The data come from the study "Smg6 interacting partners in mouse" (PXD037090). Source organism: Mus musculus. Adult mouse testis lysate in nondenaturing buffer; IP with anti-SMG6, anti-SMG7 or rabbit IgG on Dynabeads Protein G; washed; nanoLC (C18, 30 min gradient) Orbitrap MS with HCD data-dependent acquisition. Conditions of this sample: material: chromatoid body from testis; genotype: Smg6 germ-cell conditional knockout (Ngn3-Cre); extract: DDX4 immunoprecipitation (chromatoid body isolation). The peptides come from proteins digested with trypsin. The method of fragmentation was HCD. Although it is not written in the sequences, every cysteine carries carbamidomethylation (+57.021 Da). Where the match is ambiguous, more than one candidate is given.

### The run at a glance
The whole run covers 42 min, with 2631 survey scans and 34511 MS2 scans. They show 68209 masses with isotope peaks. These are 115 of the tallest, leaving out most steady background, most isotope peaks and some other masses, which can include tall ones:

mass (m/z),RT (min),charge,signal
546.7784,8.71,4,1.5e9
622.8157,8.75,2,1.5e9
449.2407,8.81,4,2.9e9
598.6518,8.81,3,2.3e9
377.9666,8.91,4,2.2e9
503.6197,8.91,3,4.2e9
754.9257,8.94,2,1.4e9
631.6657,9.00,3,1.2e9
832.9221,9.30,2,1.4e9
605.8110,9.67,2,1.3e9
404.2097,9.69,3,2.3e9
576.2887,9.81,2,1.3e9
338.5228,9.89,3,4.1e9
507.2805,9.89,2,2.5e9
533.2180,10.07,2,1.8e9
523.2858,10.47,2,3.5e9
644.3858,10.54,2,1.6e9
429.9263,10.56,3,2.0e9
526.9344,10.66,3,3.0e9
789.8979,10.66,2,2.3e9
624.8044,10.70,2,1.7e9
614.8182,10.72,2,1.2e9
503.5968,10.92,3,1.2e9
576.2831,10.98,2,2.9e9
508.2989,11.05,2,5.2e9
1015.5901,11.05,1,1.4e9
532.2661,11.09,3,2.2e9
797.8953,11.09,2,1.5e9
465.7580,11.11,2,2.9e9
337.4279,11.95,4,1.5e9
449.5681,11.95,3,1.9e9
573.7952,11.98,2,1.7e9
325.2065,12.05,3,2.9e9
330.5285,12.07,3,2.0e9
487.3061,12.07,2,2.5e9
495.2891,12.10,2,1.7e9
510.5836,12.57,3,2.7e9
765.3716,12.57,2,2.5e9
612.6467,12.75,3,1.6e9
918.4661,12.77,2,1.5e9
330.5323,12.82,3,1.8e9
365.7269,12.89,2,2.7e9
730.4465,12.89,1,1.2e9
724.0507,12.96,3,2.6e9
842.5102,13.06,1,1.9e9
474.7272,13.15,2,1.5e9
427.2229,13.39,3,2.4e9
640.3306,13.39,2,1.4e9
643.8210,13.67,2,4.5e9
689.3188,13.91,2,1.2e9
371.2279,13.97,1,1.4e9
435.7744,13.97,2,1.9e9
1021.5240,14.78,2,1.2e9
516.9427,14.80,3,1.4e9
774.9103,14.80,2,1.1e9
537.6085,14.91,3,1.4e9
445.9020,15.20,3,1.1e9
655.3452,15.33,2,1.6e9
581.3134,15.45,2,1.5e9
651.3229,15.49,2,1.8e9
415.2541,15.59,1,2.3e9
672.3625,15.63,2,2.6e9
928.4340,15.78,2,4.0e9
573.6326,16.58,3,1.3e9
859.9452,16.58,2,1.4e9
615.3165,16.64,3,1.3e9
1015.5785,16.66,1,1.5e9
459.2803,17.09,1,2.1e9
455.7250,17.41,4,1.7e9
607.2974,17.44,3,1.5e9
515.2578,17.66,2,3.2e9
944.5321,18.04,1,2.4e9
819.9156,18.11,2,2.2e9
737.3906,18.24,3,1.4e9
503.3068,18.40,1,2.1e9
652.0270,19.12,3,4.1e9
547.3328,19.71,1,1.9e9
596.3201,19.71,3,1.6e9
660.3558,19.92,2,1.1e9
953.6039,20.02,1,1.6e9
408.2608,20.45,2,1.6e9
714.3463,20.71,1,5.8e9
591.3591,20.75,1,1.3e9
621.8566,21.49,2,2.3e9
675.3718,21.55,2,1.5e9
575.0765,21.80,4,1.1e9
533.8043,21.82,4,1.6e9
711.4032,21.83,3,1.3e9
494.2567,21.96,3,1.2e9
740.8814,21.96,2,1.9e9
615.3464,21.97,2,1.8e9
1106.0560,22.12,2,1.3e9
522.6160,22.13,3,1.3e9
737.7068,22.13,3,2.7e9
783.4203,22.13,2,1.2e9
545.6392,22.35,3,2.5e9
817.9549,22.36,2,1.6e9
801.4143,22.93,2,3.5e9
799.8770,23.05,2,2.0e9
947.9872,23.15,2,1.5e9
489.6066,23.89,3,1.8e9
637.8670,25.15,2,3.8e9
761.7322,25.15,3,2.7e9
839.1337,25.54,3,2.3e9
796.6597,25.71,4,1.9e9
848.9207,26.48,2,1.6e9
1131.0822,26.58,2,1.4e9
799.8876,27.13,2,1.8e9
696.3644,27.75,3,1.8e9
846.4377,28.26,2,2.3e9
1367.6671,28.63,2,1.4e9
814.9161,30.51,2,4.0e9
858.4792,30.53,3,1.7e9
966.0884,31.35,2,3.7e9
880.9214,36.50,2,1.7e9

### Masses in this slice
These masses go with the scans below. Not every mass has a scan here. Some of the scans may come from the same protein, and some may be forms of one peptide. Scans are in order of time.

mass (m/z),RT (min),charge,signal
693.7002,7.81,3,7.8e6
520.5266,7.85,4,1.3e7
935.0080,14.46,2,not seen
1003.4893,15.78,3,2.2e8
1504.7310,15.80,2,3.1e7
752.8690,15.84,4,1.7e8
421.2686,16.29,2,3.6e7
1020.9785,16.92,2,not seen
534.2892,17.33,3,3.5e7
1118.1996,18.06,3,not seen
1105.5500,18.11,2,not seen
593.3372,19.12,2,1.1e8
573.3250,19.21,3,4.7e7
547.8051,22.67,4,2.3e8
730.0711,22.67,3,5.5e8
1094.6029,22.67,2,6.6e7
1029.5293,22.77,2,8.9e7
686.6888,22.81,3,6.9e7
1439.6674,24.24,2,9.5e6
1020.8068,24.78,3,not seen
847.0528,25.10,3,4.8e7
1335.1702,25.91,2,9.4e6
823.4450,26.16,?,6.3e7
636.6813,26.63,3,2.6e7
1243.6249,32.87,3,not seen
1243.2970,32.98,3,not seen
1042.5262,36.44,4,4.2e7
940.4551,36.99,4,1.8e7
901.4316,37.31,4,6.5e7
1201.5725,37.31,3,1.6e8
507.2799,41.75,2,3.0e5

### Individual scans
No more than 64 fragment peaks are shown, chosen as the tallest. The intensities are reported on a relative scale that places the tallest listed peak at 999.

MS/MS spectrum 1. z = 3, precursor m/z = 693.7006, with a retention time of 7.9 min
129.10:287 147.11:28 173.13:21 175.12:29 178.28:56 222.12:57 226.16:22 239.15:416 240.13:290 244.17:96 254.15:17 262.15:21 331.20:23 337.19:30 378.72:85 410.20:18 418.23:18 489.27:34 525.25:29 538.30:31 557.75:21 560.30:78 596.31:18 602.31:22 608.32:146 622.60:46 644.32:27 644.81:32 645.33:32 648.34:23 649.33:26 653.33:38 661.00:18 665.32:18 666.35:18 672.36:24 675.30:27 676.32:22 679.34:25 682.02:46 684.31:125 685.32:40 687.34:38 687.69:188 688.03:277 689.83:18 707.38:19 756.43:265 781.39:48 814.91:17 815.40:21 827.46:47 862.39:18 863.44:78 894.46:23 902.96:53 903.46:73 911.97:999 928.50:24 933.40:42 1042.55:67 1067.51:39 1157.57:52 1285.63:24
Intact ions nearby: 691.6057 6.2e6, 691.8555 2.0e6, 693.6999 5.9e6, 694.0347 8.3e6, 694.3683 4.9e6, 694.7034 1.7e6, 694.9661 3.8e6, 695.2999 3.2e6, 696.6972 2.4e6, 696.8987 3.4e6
Peptide call: QKPPSQKQDGGTAPVAASSPK (prob. 99%)
Protein: RNA-binding protein 15 (Rbm15, Q0VBL3)
Matched peaks: y1-H2O 129.10 | y1 147.11 | y2-H2O 226.16 | b2-H2O 239.15 | b2-NH3 240.13 | y2 244.17 | y3 331.20 | b3-NH3 337.19 | y8²⁺ 378.72 | PPSQ internal 410.20 | y4 418.23 | y5 489.27 | b5 538.30 | y6 560.30 | y19³⁺ 608.32 | b6-H2O 648.34 | b6-NH3 649.33 | b13-H2O²⁺ 653.33 | b6 666.35 | parent-H2O³⁺ 687.69 | parent-NH3³⁺ 688.03 | y15²⁺ 707.38 | y8 756.43 | y17²⁺ 814.91 | y9 827.46 | y18²⁺ 863.44 | y19-H2O²⁺ 902.96 | y19-NH3²⁺ 903.46 | y19²⁺ 911.97 | y10 928.50 | y12 1042.55 | y13 1157.57 | y14 1285.63

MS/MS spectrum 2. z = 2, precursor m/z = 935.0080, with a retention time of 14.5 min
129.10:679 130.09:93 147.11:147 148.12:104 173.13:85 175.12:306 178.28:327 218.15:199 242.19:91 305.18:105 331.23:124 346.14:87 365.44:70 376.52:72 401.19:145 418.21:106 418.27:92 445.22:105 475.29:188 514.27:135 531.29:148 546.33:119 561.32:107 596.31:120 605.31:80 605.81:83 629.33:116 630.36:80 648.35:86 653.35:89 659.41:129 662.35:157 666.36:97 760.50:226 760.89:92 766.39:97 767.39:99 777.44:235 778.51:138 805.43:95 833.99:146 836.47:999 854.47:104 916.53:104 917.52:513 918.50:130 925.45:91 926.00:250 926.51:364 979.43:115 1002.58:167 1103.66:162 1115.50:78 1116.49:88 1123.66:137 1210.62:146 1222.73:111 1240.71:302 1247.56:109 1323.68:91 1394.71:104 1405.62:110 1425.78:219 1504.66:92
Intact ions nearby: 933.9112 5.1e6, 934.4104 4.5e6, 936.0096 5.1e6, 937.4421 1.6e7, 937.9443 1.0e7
Peptide call: SDIKGQHTETLLAGSLAK (prob. 99%)
Protein: General transcription factor IIH subunit 3 (Gtf2h3, Q8VD76)
Matched peaks: y1-H2O 129.10 | y1-NH3 130.09 | y1 147.11 | y2 218.15 | y3 331.23 | y4 418.27 | y5 475.29 | y6 546.33 | b11²⁺ 605.81 | b6 629.33 | b12-H2O²⁺ 653.35 | y7 659.41 | b12²⁺ 662.35 | b15-H2O²⁺ 760.89 | b7 766.39 | y15²⁺ 777.44 | y16²⁺ 833.99 | parent-H2O²⁺ 926.00 | parent-NH3²⁺ 926.51 | b9-NH3 979.43 | y10 1002.58 | b11 1210.62 | y12 1240.71 | b12 1323.68 | b13 1394.71 | y14 1425.78

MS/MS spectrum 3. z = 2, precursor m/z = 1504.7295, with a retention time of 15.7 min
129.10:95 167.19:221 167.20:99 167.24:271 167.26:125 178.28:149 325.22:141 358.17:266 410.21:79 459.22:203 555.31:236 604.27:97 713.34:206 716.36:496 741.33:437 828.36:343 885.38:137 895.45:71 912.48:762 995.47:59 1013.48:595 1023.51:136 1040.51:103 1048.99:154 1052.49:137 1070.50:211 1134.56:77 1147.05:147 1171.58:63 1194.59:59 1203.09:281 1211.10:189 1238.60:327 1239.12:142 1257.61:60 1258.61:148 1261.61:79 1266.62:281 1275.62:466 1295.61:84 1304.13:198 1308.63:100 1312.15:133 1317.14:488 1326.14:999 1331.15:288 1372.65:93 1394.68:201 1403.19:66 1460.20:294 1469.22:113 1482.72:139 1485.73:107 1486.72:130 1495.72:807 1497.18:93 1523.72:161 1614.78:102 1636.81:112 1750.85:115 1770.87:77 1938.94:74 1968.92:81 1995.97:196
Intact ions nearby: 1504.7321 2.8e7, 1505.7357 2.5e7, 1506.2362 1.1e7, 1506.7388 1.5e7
Peptide call: AFEGQAHSGKGPAGVELNSMQPVKETPGNA (prob. 99%)
Protein: Solute carrier family 2, facilitated glucose transporter member 3 (Slc2a3, P32037)
Matched peaks: PVK internal 325.22 | y4 358.17 | HSGK internal 410.21 | y5 459.22 | PVKET internal 555.31 | b6 604.27 | a7 713.34 | y7 716.36 | b7 741.33 | b8 828.36 | b9 885.38 | y9-NH3 895.45 | y9 912.48 | b10-H2O 995.47 | b10 1013.48 | y10-NH3 1023.51 | b21²⁺ 1048.99 | b11-H2O 1052.49 | b11 1070.50 | y23²⁺ 1134.56 | b23²⁺ 1147.05 | y11 1171.58 | y24-NH3²⁺ 1194.59 | y24²⁺ 1203.09 | b24²⁺ 1211.10 | b13 1238.60 | y12 1258.61 | b25-H2O²⁺ 1266.62 | b25²⁺ 1275.62 | b14 1295.61 | b26-H2O²⁺ 1317.14 | b26²⁺ 1326.14 | y27²⁺ 1331.15 | y13 1372.65 | b15 1394.68 | b28²⁺ 1403.19 | b29²⁺ 1460.20 | y29²⁺ 1469.22 | y14 1485.73 | parent-H2O²⁺ 1495.72 | b16 1523.72 | y15 1614.78 | b17 1636.81 | b18 1750.85 | y17 1770.87 | y19 1938.94 | b20 1968.92 | y20 1995.97

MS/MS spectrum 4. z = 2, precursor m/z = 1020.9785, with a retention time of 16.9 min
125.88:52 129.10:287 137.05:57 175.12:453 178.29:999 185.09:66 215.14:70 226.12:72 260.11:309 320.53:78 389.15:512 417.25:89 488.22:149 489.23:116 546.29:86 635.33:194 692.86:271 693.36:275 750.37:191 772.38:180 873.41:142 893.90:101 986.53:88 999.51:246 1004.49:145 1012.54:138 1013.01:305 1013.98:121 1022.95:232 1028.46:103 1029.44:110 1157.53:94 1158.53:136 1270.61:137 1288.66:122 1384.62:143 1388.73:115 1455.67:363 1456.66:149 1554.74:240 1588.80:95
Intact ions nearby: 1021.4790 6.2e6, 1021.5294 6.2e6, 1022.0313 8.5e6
Peptide call: MQEVVANLQYDDGSGMKR (prob. 90%)
Protein: DNA damage-binding protein 1 (Ddb1, Q3U1J4)
Matched peaks: y1 175.12 | b2 260.11 | b3 389.15 | b4 488.22 | y6 635.33 | y7 750.37 | b7 772.38 | y9 1028.46

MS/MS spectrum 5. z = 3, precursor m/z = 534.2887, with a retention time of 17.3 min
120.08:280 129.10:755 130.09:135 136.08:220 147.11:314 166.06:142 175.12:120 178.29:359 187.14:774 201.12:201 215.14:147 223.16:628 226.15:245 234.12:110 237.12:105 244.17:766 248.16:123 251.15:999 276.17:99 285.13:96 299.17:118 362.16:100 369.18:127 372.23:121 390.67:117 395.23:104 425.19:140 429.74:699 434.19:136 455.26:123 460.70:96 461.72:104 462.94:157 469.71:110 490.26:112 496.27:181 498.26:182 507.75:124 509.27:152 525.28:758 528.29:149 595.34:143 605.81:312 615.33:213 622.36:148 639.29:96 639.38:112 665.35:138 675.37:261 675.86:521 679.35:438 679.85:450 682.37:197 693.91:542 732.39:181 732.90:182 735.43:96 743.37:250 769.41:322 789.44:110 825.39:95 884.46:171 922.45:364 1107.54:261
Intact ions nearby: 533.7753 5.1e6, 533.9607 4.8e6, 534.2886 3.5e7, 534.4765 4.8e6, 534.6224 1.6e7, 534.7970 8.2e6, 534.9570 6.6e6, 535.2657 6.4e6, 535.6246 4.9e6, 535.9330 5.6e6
Peptide call: HLTYLDDRPVFPK (prob. 99%)
Protein: Dynein axonemal assembly factor 1 (Dnaaf1, Q9D2H9)
Matched peaks: immonium F 120.08 | y1-H2O 129.10 | y1-NH3 130.09 | immonium Y 136.08 | y1 147.11 | a2 223.16 | y2-H2O 226.15 | y2 244.17 | b2 251.15 | y6²⁺ 372.23 | y7²⁺ 429.74 | b8²⁺ 507.75 | parent-H2O³⁺ 528.29 | b10²⁺ 605.81 | y11²⁺ 675.86 | b11²⁺ 679.35 | b11²⁺ isotope 679.85 | y12²⁺ 732.39 | y12²⁺ isotope 732.90 | b6 743.37

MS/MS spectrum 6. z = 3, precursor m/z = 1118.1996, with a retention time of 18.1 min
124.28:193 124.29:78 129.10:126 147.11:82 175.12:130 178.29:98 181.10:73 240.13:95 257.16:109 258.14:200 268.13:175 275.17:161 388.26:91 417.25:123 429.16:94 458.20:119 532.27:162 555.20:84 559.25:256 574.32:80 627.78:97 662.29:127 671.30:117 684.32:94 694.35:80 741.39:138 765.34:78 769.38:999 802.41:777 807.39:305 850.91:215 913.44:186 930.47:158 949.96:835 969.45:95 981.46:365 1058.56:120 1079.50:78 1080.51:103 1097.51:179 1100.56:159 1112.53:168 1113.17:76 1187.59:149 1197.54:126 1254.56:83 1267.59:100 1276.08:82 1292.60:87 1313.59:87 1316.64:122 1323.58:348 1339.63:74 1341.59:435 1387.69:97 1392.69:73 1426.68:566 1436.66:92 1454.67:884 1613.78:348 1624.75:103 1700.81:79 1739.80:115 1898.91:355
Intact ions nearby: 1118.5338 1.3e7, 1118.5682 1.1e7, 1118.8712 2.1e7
Peptide call: DRGETPLPDSEGSIPTSPEAEEKQPMGEIQK (prob. 99%)
Protein: Dynein axonemal assembly factor 1 (Dnaaf1, Q9D2H9)
Matched peaks: y1-H2O 129.10 | y1 147.11 | y2-H2O 257.16 | y2-NH3 258.14 | y2 275.17 | y3 388.26 | PDSE internal 429.16 | b4 458.20 | b5 559.25 | y5 574.32 | b12²⁺ 627.78 | b13-H2O²⁺ 662.29 | b13²⁺ 671.30 | PEAEEK internal 684.32 | y12²⁺ 694.35 | a7 741.39 | b7 769.38 | y7 802.41 | y14²⁺ 807.39 | y15²⁺ 850.91 | y8-NH3 913.44 | y8 930.47 | y17²⁺ 949.96 | b9 981.46 | y9 1058.56 | parent-NH3³⁺ 1112.53 | y10 1187.59 | b11 1197.54 | b12 1254.56 | b24-NH3²⁺ 1267.59 | b24²⁺ 1276.08 | y24²⁺ 1292.60 | a13 1313.59 | y11 1316.64 | b13-H2O 1323.58 | b13 1341.59 | y12 1387.69 | a14 1426.68 | b14-H2O 1436.66 | b14 1454.67 | y14 1613.78 | y15 1700.81 | b17 1739.80 | y17 1898.91

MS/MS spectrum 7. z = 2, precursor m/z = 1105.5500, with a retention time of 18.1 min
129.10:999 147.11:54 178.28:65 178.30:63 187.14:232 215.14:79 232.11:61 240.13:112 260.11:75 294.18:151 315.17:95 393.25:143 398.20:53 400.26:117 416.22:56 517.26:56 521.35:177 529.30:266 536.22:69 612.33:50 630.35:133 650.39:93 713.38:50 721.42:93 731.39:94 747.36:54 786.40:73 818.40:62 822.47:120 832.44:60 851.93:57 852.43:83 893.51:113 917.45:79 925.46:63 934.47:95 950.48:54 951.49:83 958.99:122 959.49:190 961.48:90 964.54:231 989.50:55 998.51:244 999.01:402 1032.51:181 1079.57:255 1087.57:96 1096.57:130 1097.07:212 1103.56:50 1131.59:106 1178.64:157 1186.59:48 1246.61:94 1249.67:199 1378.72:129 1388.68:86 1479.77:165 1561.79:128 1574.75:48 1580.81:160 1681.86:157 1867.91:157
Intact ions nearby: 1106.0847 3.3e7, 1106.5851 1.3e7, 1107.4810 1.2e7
Peptide call: CVFELPAENAKPHDVEINK (prob. 90%)
Protein: Vesicle-associated membrane protein-associated protein B (Vapb, Q9QY76)
Matched peaks: y1-H2O 129.10 | y1 147.11 | a2 232.11 | b2 260.11 | b4 536.22 | b13²⁺ 747.36 | y8-NH3 934.47 | y8 951.49 | y9 1079.57 | y14 1561.79
Further peaks fit a co-eluting peptide: TLKGETTTEAVDAATAEKVFK [z=2] - b2 215.14 | y2 294.18 | y3 393.25 | b4 400.26 | y4 521.35 | b5 529.30 | b6 630.35 | y5 650.39 | y6 721.42 | b7 731.39 | y7 822.47 | b8 832.44 | y8 893.51 | b9 961.48 | y9 964.54 | b10 1032.51 | b11 1131.59 | y11 1178.64 | b12 1246.61 | y12 1249.67 | y13 1378.72 | b14 1388.68 | y14 1479.77 | y15 1580.81 | y16 1681.86

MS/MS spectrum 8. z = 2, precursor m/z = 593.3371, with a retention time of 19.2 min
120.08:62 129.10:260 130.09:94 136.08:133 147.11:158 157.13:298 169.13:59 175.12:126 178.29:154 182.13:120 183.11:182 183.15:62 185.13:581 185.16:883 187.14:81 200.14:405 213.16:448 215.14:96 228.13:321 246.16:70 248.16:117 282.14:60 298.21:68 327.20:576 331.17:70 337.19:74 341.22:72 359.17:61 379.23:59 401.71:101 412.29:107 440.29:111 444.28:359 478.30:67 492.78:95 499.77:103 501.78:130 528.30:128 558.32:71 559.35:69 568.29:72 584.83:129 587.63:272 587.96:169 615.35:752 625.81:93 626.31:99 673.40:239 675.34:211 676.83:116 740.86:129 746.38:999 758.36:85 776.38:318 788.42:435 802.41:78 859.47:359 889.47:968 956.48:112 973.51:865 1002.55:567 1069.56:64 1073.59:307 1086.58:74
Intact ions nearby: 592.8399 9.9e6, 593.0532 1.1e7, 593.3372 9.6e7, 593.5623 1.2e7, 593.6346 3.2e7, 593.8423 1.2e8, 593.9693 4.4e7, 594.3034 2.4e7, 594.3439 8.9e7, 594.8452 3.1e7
Peptide call: VLNLMGNPVTK (prob. 99%)
Protein: Dynein axonemal assembly factor 1 (Dnaaf1, Q9D2H9)
Matched peaks: y1-H2O 129.10 | y1-NH3 130.09 | y1 147.11 | a2 185.16 | LN-CO internal 200.14 | b2 213.16 | LN internal 228.13 | y2 248.16 | b3 327.20 | LNL internal 341.22 | NLM internal 359.17 | a4 412.29 | b4 440.29 | y4 444.28 | y5 558.32 | parent-NH3²⁺ 584.83 | y6 615.35 | y7 746.38 | y8 859.47 | y9-NH3 956.48 | y9 973.51 | y10-NH3 1069.56
Further peaks fit a co-eluting peptide: IALTDNSLIAR [z=2] - y1 175.12 | b2 185.13 | y2 246.16 | b3 298.21 | y5 559.35 | y6 673.40 | y7 788.42 | y8 889.47 | y9 1002.55 | y10 1073.59

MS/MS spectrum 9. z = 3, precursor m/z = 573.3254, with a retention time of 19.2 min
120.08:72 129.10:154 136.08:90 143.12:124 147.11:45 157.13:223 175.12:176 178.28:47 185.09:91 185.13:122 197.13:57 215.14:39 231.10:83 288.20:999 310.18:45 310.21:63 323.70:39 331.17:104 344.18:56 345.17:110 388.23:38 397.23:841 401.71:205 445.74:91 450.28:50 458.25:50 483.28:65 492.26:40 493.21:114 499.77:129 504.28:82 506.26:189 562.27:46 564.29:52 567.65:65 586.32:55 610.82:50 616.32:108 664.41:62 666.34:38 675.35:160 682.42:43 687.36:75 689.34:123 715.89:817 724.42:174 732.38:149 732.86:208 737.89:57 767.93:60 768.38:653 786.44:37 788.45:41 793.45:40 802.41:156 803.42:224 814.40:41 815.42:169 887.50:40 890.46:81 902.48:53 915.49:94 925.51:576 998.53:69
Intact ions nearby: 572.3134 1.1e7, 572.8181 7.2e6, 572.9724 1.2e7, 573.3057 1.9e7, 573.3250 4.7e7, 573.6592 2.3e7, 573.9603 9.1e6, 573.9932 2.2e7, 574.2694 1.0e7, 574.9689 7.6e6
Peptide call: LVREIAQDFK[Methyl]TDLR (prob. 90%)
Protein: Histone H3.3 (H3-3a, P84244) (or a close relative)
Matched peaks: immonium F 120.08 | IA-CO internal 157.13 | y1 175.12 | IA internal 185.13 | y2 288.20 | y5²⁺ 323.70 | y6-H2O²⁺ 388.23 | y6²⁺ 397.23 | y7-H2O²⁺ 445.74 | y4 504.28 | DFK[Methyl]T internal 506.26 | parent-NH3³⁺ 567.65 | b6-H2O 664.41 | b6 682.42 | b12²⁺ 715.89 | y6 793.45 | b8 925.51

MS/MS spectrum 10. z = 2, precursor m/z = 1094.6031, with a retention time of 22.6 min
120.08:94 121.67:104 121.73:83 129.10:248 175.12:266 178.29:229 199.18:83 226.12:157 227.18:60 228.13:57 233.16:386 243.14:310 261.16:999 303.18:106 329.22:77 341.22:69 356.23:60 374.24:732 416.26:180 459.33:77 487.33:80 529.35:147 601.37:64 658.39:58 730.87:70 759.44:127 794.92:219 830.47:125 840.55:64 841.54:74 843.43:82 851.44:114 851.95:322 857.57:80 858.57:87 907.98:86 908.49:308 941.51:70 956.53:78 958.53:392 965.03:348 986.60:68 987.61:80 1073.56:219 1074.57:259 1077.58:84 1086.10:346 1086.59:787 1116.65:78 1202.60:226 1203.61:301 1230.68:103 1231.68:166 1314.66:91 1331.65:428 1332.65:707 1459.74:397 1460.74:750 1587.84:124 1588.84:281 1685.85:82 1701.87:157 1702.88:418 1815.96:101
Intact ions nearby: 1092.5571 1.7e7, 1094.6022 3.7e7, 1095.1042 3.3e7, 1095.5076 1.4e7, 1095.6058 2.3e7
Peptide call: FLLINKKEEDQATEILQR (prob. 99%)
Protein: Solute carrier family 2, facilitated glucose transporter member 3 (Slc2a3, P32037)
Matched peaks: immonium F 120.08 | y1 175.12 | LL-CO internal 199.18 | LL internal 227.18 | IN internal 228.13 | a2 233.16 | NK internal 243.14 | b2 261.16 | y2 303.18 | LIN internal 341.22 | b3-H2O 356.23 | b3 374.24 | y3 416.26 | a4 459.33 | b4 487.33 | y4 529.35 | b5 601.37 | y5 658.39 | y6 759.44 | y7 830.47 | y14²⁺ 851.44 | b7 857.57 | b7 isotope 858.57 | y15²⁺ 907.98 | y8-NH3 941.51 | y8 958.53 | b8 986.60 | b8 isotope 987.61 | y9 1073.56 | y9 isotope 1074.57 | parent-NH3²⁺ 1086.10 | parent-NH3²⁺ isotope 1086.59 | y10 1202.60 | y10 isotope 1203.61 | b10 1230.68 | y11 1331.65 | y12 1459.74 | y13 1587.84 | y14 1701.87

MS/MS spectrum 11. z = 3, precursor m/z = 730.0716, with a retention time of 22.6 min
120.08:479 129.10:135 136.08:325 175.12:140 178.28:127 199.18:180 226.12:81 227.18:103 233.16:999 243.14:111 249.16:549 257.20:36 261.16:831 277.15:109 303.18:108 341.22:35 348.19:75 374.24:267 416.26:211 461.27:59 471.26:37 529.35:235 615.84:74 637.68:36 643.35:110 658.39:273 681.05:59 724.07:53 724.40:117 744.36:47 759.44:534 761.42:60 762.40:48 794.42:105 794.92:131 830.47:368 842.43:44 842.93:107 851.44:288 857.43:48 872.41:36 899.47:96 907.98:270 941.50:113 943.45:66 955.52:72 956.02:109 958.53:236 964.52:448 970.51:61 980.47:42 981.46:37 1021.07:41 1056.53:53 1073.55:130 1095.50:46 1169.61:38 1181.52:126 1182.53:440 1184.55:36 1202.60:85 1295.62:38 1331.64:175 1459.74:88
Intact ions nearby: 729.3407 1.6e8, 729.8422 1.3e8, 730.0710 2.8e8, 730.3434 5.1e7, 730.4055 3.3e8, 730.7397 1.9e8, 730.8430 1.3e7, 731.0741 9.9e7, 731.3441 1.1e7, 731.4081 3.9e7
The same neutral mass as scan 10, in a different charge state and at about the same time. Recurring here: that scan's y7, y8, y9, y10, y11, y12, y14²⁺ and y15²⁺.
Peptide call: FLLINKKEEDQATEILQR (prob. 99%)
Protein: Solute carrier family 2, facilitated glucose transporter member 3 (Slc2a3, P32037)
Matched peaks: immonium F 120.08 | y1 175.12 | LL-CO internal 199.18 | LL internal 227.18 | a2 233.16 | NK internal 243.14 | KK internal 257.20 | b2 261.16 | y2 303.18 | LIN internal 341.22 | b3 374.24 | y3 416.26 | y4 529.35 | b10²⁺ 615.84 | y16³⁺ 643.35 | y5 658.39 | y17³⁺ 681.05 | parent-H2O³⁺ 724.07 | parent-NH3³⁺ 724.40 | y6 759.44 | y13²⁺ 794.42 | y13²⁺ isotope 794.92 | y7 830.47 | y14-H2O²⁺ 842.43 | y14-NH3²⁺ 842.93 | y14²⁺ 851.44 | y15-NH3²⁺ 899.47 | y15²⁺ 907.98 | y8-NH3 941.50 | y16-H2O²⁺ 955.52 | y16-NH3²⁺ 956.02 | y8 958.53 | y16²⁺ 964.52 | y17²⁺ 1021.07 | y9-NH3 1056.53 | y9 1073.55 | y10 1202.60 | y11 1331.64 | y12 1459.74

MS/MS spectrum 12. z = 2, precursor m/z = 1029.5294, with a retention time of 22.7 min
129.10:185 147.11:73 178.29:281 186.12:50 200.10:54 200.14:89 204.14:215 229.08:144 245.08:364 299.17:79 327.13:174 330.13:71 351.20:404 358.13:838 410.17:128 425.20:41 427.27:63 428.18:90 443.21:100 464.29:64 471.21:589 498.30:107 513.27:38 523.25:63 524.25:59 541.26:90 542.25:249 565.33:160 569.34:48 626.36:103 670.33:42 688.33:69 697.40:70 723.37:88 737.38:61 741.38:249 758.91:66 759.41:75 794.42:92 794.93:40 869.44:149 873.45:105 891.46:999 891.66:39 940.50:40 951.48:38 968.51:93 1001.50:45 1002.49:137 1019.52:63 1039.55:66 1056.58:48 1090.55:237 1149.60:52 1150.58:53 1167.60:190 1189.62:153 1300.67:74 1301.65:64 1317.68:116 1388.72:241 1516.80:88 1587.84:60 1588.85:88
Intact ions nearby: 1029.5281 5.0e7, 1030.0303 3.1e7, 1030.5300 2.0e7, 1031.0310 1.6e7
Peptide call: [Acetyl]-ADEIAKAQVAQPGGDTIFGK (prob. 99%)
Protein: Adenosine 5'-monophosphoramidase HINT1 (Hint1, P70349)
Matched peaks: y1-H2O 129.10 | y1 147.11 | y2-H2O 186.12 | AQ internal 200.10 | AK internal 200.14 | y2 204.14 | b2 229.08 | DE internal 245.08 | AQV internal 299.17 | PGGD internal 327.13 | a3 330.13 | y3 351.20 | b3 358.13 | KAQV internal 427.27 | PGGDT internal 428.18 | a4 443.21 | y4 464.29 | b4 471.21 | PGGDTI internal 541.26 | b5 542.25 | y5 565.33 | b7-H2O 723.37 | y7 737.38 | b7 741.38 | y15²⁺ 758.91 | y15²⁺ isotope 759.41 | y8 794.42 | b8 869.44 | y9-H2O 873.45 | y9 891.46 | b9-NH3 951.48 | b9 968.51 | y10-H2O 1001.50 | y10-NH3 1002.49 | y10 1019.52 | b10 1039.55 | y11 1090.55 | b11-H2O 1149.60 | b11-NH3 1150.58 | b11 1167.60 | y12 1189.62 | y13-NH3 1300.67 | y13 1317.68 | y14 1388.72 | y15 1516.80 | y16 1587.84 | y16 isotope 1588.85

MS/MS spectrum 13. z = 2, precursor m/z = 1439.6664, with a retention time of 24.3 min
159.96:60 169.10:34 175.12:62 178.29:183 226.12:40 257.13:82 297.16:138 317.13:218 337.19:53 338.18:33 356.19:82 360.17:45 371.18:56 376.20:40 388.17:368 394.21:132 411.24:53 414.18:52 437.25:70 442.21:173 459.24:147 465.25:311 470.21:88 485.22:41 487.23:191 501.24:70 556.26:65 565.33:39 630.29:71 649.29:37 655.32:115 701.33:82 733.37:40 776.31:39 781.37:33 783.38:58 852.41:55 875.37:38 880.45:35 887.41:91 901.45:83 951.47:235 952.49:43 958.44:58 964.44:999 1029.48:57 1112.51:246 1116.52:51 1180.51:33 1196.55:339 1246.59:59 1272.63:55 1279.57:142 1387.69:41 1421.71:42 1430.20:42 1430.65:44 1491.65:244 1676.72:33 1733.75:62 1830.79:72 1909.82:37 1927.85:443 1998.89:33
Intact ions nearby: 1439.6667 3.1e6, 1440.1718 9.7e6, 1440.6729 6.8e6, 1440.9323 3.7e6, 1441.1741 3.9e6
Peptide call: MGQAVPAPAGAPPGGQPDYSAAWAEYYR (prob. 99%)
Protein: Far upstream element-binding protein 1 (Fubp1, Q91WJ8)
Matched peaks: PA internal 169.10 | y1 175.12 | QP internal 226.12 | GQA internal 257.13 | APAG internal 297.16 | b3 317.13 | PAPA internal 337.19 | y2 338.18 | GQAV internal 356.19 | a4 360.17 | b4 388.17 | PAPAG internal 394.21 | a5 459.24 | PAPAGA internal 465.25 | b5-NH3 470.21 | b5 487.23 | y3 501.24 | y4 630.29 | b7 655.32 | y5 701.33 | b10 880.45 | y6 887.41 | b11 951.47 | y7 958.44 | y17²⁺ 964.44 | y8 1029.48 | y21²⁺ 1112.51 | y9 1116.52 | y23²⁺ 1196.55 | y10 1279.57 | b16 1387.69 | parent-H2O²⁺ 1430.65 | y12 1491.65 | y14 1676.72 | y15 1733.75 | y16 1830.79 | y17-H2O 1909.82 | y17 1927.85 | y18 1998.89

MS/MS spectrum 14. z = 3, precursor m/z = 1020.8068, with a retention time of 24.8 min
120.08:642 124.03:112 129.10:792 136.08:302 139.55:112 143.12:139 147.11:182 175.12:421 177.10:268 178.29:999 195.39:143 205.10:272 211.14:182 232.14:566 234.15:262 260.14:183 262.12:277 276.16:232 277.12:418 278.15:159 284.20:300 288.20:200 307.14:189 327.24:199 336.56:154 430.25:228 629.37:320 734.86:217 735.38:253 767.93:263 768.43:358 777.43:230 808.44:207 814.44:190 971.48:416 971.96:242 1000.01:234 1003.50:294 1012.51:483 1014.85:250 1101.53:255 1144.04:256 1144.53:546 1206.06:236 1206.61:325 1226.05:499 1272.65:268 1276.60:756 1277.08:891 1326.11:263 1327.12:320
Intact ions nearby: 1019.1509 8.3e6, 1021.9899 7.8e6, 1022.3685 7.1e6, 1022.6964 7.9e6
Peptide call: unidentified

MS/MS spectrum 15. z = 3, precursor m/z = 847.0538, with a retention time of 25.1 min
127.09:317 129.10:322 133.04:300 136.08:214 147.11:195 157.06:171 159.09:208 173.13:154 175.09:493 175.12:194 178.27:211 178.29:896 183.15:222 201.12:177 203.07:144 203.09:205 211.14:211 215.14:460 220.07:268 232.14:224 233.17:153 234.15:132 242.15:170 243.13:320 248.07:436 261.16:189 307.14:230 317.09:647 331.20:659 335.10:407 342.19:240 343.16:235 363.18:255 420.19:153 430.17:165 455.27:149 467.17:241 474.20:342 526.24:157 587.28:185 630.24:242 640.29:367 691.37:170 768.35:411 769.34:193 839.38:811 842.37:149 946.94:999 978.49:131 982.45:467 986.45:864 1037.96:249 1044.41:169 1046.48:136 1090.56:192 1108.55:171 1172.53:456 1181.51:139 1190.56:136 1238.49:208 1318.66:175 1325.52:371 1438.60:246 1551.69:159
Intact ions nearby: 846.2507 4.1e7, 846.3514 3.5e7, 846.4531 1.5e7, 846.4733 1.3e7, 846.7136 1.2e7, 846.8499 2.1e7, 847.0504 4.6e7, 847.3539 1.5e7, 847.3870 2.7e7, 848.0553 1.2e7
Peptide call: CSSLQAPIMLLSGHEGEVYCCK (prob. 99%)
Protein: U5 small nuclear ribonucleoprotein 40 kDa protein (Snrnp40, Q6PE01)
Matched peaks: y1-H2O 129.10 | a1 133.04 | immonium Y 136.08 | y1 147.11 | a2 220.07 | b2 248.07 | y2 307.14 | b3-H2O 317.09 | b3 335.10 | b4-H2O 430.17 | PIML internal 455.27 | y3 467.17 | y4 630.24 | y16²⁺ 946.94 | y17²⁺ 982.45 | y18-NH3²⁺ 1037.96 | y8 1044.41 | y18²⁺ 1046.48 | y10 1238.49 | y11 1325.52 | y12 1438.60 | y13 1551.69

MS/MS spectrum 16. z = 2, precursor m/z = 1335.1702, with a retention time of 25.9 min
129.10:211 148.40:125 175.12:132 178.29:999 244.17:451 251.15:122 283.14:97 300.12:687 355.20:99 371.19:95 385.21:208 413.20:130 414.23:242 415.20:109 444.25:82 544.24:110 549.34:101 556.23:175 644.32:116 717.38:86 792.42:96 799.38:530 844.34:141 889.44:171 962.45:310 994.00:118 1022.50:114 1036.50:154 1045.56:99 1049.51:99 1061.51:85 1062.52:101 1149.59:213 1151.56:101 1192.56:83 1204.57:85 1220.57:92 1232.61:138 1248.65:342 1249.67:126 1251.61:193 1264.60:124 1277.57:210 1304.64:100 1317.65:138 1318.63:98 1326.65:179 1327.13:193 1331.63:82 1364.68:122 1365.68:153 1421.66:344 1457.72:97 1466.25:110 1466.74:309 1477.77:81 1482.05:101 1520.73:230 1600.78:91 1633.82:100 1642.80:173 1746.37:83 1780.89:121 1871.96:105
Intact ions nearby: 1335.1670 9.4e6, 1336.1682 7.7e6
Peptide call: LGKDPNTYFIVGTAMVYPEEAEPK (prob. 90%)
Protein: DNA damage-binding protein 1 (Ddb1, Q3U1J4)
Matched peaks: y1-H2O 129.10 | y2 244.17 | y3-H2O 355.20 | b4 414.23 | y4 444.25 | PEEAE internal 556.23 | y7 799.38 | b8 889.44 | y8 962.45 | b9 1036.50 | y9 1061.51 | y9 isotope 1062.52 | b10 1149.59 | y10 1192.56 | b22-H2O²⁺ 1204.57 | b11 1248.65 | parent-NH3²⁺ 1326.65 | y13 1421.66 | b14 1477.77 | y14 1520.73 | y15 1633.82 | y16 1780.89

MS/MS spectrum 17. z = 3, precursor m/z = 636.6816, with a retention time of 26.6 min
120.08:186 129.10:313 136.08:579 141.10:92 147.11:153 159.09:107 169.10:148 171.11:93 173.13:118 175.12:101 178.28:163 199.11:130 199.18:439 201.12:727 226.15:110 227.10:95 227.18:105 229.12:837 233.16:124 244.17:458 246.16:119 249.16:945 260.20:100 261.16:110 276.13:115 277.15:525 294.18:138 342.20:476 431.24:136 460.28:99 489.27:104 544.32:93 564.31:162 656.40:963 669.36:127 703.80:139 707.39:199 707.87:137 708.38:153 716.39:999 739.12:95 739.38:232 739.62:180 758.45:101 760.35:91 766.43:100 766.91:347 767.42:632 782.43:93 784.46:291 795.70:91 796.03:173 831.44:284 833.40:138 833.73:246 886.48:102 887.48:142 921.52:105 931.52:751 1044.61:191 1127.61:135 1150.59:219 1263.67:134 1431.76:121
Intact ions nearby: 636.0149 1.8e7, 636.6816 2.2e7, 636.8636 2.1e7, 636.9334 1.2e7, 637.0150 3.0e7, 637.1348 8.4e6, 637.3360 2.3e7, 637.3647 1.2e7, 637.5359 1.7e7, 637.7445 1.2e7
Peptide call: LYVTPALNDTLYLHFK (prob. 99%)
Protein: Dynein axonemal assembly factor 1 (Dnaaf1, Q9D2H9)
Matched peaks: immonium F 120.08 | y1-H2O 129.10 | immonium Y 136.08 | y1 147.11 | a2 249.16 | b2 277.15 | y2 294.18 | y3 431.24 | y4 544.32 | y5 707.39 | y12-NH3²⁺ 707.87 | y12-NH3²⁺ isotope 708.38 | y12²⁺ 716.39 | b7 758.45 | y13²⁺ 766.91 | y13²⁺ isotope 767.42 | y7 921.52 | y9 1150.59 | y10 1263.67 | y12 1431.76

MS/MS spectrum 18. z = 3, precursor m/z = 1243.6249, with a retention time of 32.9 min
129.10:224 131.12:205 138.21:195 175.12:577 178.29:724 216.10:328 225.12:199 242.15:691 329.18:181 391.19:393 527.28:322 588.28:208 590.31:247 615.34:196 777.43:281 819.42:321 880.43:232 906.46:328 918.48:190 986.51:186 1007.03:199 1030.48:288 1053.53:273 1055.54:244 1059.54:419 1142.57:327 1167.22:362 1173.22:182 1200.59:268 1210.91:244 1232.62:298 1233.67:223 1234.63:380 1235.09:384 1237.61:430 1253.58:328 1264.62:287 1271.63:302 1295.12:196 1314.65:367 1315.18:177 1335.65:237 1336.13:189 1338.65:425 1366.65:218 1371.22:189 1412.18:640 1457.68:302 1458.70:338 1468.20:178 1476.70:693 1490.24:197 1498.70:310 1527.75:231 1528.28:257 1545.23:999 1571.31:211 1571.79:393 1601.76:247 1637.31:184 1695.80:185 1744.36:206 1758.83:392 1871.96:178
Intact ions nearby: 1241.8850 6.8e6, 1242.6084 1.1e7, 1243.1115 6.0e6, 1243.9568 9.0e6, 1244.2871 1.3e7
Peptide call: LQSQMSGQQLVEQSN[Deamidated]VVLSTLWESHVTQSQVEK (prob. 50%); else LQSQMSGQQLVEQ[Deamidated]SNVVLSTLWESHVTQSQVEK (prob. 30%); else LQSQMSGQQLVEQSNVVLSTLWESHVTQSQVEK with an M+1 precursor (prob. 5%)
Protein: Bifunctional coenzyme A synthase (Coasy, Q9DBL7)
Matched peaks (first sequence): y1-H2O 129.10 | b2-NH3 225.12 | b2 242.15 | b3 329.18 | b5 588.28 | y5 590.31 | y7 819.42 | y8 918.48 | y9 1055.54 | y10 1142.57 | b11 1200.59 | parent-H2O³⁺ 1237.61 | y11 1271.63 | y23²⁺ 1314.65 | y24²⁺ 1371.22 | b13 1457.68 | b13 isotope 1458.70 | y26-H2O²⁺ 1490.24 | y27²⁺ 1527.75 | y28²⁺ 1571.31 | y31²⁺ 1744.36 | b16 1758.83 | y16 1871.96

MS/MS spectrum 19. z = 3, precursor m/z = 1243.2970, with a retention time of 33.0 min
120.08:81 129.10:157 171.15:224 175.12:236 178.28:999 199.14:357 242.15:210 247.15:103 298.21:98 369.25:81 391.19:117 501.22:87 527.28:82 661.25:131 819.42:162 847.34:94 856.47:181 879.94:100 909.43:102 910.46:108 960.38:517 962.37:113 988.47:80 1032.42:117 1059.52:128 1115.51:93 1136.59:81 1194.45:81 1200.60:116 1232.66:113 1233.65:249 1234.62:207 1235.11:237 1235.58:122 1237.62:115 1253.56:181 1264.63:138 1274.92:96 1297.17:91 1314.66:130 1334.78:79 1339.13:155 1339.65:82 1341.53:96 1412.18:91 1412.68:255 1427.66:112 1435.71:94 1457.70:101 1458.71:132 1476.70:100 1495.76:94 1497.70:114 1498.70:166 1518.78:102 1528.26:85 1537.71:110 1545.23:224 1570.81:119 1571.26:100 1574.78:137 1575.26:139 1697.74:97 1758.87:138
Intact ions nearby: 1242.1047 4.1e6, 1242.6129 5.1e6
Peptide call: LQSQMSGQQLVEQSNVVLSTLWESHVTQSQVEK (prob. 60%)
Protein: Bifunctional coenzyme A synthase (Coasy, Q9DBL7), if the peptide is right
Matched peaks: y1-H2O 129.10 | b2 242.15 | y7 819.42 | y15²⁺ 879.94 | b9 988.47 | b11 1200.60 | parent-NH3³⁺ 1237.62 | y22²⁺ 1264.63 | b13 1457.70 | b13 isotope 1458.71 | y27-NH3²⁺ 1518.78 | y13 1570.81 | y15 1758.87

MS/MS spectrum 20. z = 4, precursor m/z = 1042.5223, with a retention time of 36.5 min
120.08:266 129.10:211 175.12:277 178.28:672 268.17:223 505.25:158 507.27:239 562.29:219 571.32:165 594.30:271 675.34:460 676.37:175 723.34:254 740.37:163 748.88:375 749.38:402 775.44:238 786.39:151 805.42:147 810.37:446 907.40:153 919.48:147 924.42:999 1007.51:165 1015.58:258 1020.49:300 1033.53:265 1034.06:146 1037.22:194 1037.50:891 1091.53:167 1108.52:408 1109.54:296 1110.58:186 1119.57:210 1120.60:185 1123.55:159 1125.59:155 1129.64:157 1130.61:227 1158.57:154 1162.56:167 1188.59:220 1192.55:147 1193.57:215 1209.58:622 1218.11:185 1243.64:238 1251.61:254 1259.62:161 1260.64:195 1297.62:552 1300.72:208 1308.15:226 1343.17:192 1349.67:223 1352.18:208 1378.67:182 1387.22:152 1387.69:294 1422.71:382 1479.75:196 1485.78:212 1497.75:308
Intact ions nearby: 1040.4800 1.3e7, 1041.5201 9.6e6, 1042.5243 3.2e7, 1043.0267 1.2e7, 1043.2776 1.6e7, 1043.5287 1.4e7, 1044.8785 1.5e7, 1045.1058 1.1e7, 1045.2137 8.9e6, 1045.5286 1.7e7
Peptide call: AALPSHVVTMLDNFPTNLHPMSQLSAAITALNSESNFAR with an M+1 precursor (prob. 50%); else AALPSHVVTMLDNFPTNLHPMSQ[Deamidated]LSAAITALNSESNFAR (prob. 10%); else AALPSHVVTMLDNFPTN[Deamidated]LHPMSQLSAAITALNSESNFAR (prob. 5%)
Protein: Citrate synthase, mitochondrial (Cs, Q9CZU6), if the peptide is right
Matched peaks (first sequence): immonium F 120.08 | y1 175.12 | y4 507.27 | y5 594.30 | b13²⁺ 675.34 | b7 676.37 | y6 723.34 | b14-NH3²⁺ 740.37 | b14²⁺ 748.88 | b14²⁺ isotope 749.38 | b8 775.44 | y7 810.37 | y8-NH3 907.40 | y8 924.42 | b10 1007.51 | y9-NH3 1020.49 | y9 1037.50 | y10-NH3 1091.53 | y10 1108.52 | b32³⁺ 1119.57 | b11 1120.60 | y11-NH3 1192.55 | y11 1209.58 | b23²⁺ 1251.61 | b24²⁺ 1308.15 | b25-NH3²⁺ 1343.17 | b13 1349.67 | b26-NH3²⁺ 1378.67 | b27²⁺ 1422.71 | b14-NH3 1479.75

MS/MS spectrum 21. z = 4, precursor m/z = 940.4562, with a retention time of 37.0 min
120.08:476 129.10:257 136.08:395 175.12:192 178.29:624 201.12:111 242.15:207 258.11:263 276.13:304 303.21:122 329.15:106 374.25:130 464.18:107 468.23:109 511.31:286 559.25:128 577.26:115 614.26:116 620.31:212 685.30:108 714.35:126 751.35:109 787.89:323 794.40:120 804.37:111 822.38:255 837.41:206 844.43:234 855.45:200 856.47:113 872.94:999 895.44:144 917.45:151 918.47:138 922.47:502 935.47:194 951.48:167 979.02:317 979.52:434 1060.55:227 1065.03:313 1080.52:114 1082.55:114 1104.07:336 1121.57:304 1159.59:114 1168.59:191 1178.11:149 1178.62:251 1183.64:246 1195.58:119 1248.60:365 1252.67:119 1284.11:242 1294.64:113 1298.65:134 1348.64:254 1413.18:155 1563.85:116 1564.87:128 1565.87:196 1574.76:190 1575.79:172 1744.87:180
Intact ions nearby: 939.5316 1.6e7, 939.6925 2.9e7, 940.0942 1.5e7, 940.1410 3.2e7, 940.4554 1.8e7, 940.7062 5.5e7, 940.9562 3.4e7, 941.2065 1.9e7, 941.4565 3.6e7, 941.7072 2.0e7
Peptide call: FQSSAVMALQEACESYLVGLFEDTNLCAIHAKR (prob. 99%)
Protein: a variant or close relative of Histone H3.3 (H3-3a, P84244)
Matched peaks: immonium F 120.08 | immonium Y 136.08 | y1 175.12 | LQ internal 242.15 | QE internal 258.11 | b2 276.13 | y2 303.21 | QEA internal 329.15 | y3 374.25 | y4 511.31 | b6 620.31 | y12²⁺ 714.35 | b7 751.35 | y13²⁺ 787.89 | b8-H2O 804.37 | b8 822.38 | y14²⁺ 844.43 | y7 855.45 | y15²⁺ 872.94 | b9-H2O 917.45 | y16²⁺ 922.47 | b9 935.47 | y17²⁺ 979.02 | y17²⁺ isotope 979.52 | y18²⁺ 1060.55 | y19²⁺ 1104.07 | y20-H2O²⁺ 1159.59 | y20²⁺ 1168.59 | y10 1183.64 | b32³⁺ 1195.58 | y21²⁺ 1248.60 | y22²⁺ 1284.11 | y11 1298.65 | y23²⁺ 1348.64 | y13 1574.76 | y15 1744.87

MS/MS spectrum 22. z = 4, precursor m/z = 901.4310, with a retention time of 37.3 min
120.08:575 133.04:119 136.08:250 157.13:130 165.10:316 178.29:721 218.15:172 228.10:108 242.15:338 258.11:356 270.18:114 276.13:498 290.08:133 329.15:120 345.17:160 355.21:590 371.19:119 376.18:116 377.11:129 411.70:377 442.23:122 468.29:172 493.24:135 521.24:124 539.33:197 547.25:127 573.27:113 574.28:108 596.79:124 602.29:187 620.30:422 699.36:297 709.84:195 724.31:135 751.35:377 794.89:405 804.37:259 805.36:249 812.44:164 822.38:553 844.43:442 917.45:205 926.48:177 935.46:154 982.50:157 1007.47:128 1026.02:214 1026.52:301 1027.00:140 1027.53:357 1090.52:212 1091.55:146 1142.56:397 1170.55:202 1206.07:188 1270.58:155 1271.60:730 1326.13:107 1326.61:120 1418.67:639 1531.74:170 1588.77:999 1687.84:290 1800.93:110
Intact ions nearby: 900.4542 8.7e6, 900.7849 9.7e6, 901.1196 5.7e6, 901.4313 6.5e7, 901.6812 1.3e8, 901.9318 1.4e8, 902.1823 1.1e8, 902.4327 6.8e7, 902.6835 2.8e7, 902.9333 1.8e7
Compared with scan 21, this peptide measures about 156.10 Da lighter. Shared peaks include scan 21's b2, b6, b7, b8 and b9. Shifted by that mass: scan 21's y3 to 218.15 (y2 here), y4 to 355.21 (y3 here), y7 to 699.36 (y6 here), y10 to 1027.53 (y9 here), y11 to 1142.56 (y10 here).
Peptide call: FQSSAVMALQEACESYLVGLFEDTNLCAIHAK (prob. 99%)
Protein: a variant or close relative of Histone H3.3 (H3-3a, P84244)
Matched peaks: immonium F 120.08 | immonium C(cam) 133.04 | immonium Y 136.08 | y2 218.15 | LQ internal 242.15 | QE internal 258.11 | LVG internal 270.18 | b2 276.13 | CE internal 290.08 | QEA internal 329.15 | SSAV internal 345.17 | y3 355.21 | LQE internal 371.19 | CES internal 377.11 | ALQE internal 442.23 | y4 468.29 | a5 493.24 | b5 521.24 | y5 539.33 | b6-H2O 602.29 | b6 620.30 | y6 699.36 | y12²⁺ 709.84 | b7 751.35 | y14²⁺ 794.89 | y21³⁺ 804.37 | b8-NH3 805.36 | y7 812.44 | b8 822.38 | y15²⁺ 844.43 | b9-H2O 917.45 | y8 926.48 | b9 935.46 | y17²⁺ 982.50 | y18²⁺ 1026.02 | y18²⁺ isotope 1026.52 | y9 1027.53 | y19²⁺ 1090.52 | y10 1142.56 | y20²⁺ 1170.55 | y21²⁺ 1206.07 | y22²⁺ 1270.58 | y11 1271.60 | y23-NH3²⁺ 1326.13 | y12 1418.67 | y13 1531.74 | y14 1588.77 | y15 1687.84 | y16 1800.93

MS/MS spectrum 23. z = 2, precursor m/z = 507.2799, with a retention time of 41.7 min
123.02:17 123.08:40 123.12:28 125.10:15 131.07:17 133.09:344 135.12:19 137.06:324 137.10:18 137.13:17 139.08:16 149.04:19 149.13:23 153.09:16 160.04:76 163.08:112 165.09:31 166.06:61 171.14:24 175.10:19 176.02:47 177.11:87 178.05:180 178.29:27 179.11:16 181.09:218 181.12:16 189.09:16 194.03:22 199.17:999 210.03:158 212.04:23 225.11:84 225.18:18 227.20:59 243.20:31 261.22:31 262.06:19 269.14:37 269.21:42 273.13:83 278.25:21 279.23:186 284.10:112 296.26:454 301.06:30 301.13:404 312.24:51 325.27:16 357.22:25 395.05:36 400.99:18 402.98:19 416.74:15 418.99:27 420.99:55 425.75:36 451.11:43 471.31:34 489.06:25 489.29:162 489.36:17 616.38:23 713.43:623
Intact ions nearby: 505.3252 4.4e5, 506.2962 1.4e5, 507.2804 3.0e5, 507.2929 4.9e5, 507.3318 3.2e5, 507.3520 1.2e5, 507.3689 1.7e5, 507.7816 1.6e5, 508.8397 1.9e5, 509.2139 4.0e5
Peptide call: YHPGTVALR (prob. 90%)
Protein: a variant or close relative of Histone H3.3 (H3-3a, P84244)
Matched peaks: a2 273.13 | b2 301.13 | y7²⁺ 357.22 | y8-H2O²⁺ 416.74 | y8²⁺ 425.75 | y6 616.38 | y7 713.43

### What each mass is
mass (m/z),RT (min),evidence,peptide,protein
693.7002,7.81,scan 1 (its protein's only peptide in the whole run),QKPPSQKQDGGTAPVAASSPK,Rbm15 (rests on one peptide)
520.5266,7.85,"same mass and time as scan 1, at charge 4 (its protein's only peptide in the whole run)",QKPPSQKQDGGTAPVAASSPK,Rbm15 (rests on one peptide)
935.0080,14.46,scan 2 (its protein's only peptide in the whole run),SDIKGQHTETLLAGSLAK,Gtf2h3 (rests on one peptide)
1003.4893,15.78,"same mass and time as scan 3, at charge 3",AFEGQAHSGKGPAGVELNSMQPVKETPGNA,Slc2a3
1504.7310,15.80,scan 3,AFEGQAHSGKGPAGVELNSMQPVKETPGNA,Slc2a3
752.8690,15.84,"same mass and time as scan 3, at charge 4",AFEGQAHSGKGPAGVELNSMQPVKETPGNA,Slc2a3
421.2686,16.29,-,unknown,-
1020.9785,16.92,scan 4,MQEVVANLQYDDGSGMKR,Ddb1
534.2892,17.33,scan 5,HLTYLDDRPVFPK,Dnaaf1
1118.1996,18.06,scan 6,DRGETPLPDSEGSIPTSPEAEEKQPMGEIQK,Dnaaf1
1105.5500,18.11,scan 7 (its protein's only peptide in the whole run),CVFELPAENAKPHDVEINK,Vapb (rests on one peptide)
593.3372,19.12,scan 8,VLNLMGNPVTK,Dnaaf1
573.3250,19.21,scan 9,LVREIAQDFK[Methyl]TDLR,H3-3a (or a close relative)
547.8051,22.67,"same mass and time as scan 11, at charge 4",FLLINKKEEDQATEILQR,Slc2a3
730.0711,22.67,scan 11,FLLINKKEEDQATEILQR,Slc2a3
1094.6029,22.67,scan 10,FLLINKKEEDQATEILQR,Slc2a3
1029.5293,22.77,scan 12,[Acetyl]-ADEIAKAQVAQPGGDTIFGK,Hint1
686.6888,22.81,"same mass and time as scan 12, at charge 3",[Acetyl]-ADEIAKAQVAQPGGDTIFGK,Hint1
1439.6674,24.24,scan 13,MGQAVPAPAGAPPGGQPDYSAAWAEYYR,Fubp1
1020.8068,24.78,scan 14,unknown,-
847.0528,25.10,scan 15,CSSLQAPIMLLSGHEGEVYCCK,Snrnp40
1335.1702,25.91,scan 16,LGKDPNTYFIVGTAMVYPEEAEPK,Ddb1
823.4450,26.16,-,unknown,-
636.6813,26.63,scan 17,LYVTPALNDTLYLHFK,Dnaaf1
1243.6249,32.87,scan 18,LQSQMSGQQLVEQSN[Deamidated]VVLSTLWESHVTQSQVEK (modification uncertain),Coasy
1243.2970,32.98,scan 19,LQSQMSGQQLVEQSNVVLSTLWESHVTQSQVEK (uncertain),"Coasy, if the peptide is right"
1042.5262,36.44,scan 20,AALPSHVVTMLDNFPTNLHPMSQLSAAITALNSESNFAR with an M+1 precursor (only a guess),"Cs, if the peptide is right"
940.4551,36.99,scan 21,FQSSAVMALQEACESYLVGLFEDTNLCAIHAKR,a variant or close relative of H3-3a
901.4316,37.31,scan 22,FQSSAVMALQEACESYLVGLFEDTNLCAIHAK,a variant or close relative of H3-3a
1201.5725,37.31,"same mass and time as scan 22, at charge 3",FQSSAVMALQEACESYLVGLFEDTNLCAIHAK,a variant or close relative of H3-3a
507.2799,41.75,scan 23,YHPGTVALR,a variant or close relative of H3-3a

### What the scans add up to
- Scans 3, 10 and 11: 2 peptides of Solute carrier family 2, facilitated glucose transporter member 3 (Slc2a3, P32037). These scans cover residues 211-228 and 464-493 of its 493 residues.
- Scans 4 and 16: 2 peptides of DNA damage-binding protein 1 (Ddb1, Q3U1J4). These scans cover residues 821-844 and 1105-1122 of its 1140 residues.
- Scans 5, 6, 8 and 17: 4 peptides of Dynein axonemal assembly factor 1 (Dnaaf1, Q9D2H9). These scans cover residues 96-111, 243-253, 268-280 and 333-363 of its 634 residues.
- Scans 9, 21, 22 and 23: 4 peptides of Histone H3.3 (H3-3a, P84244) or of its close relatives.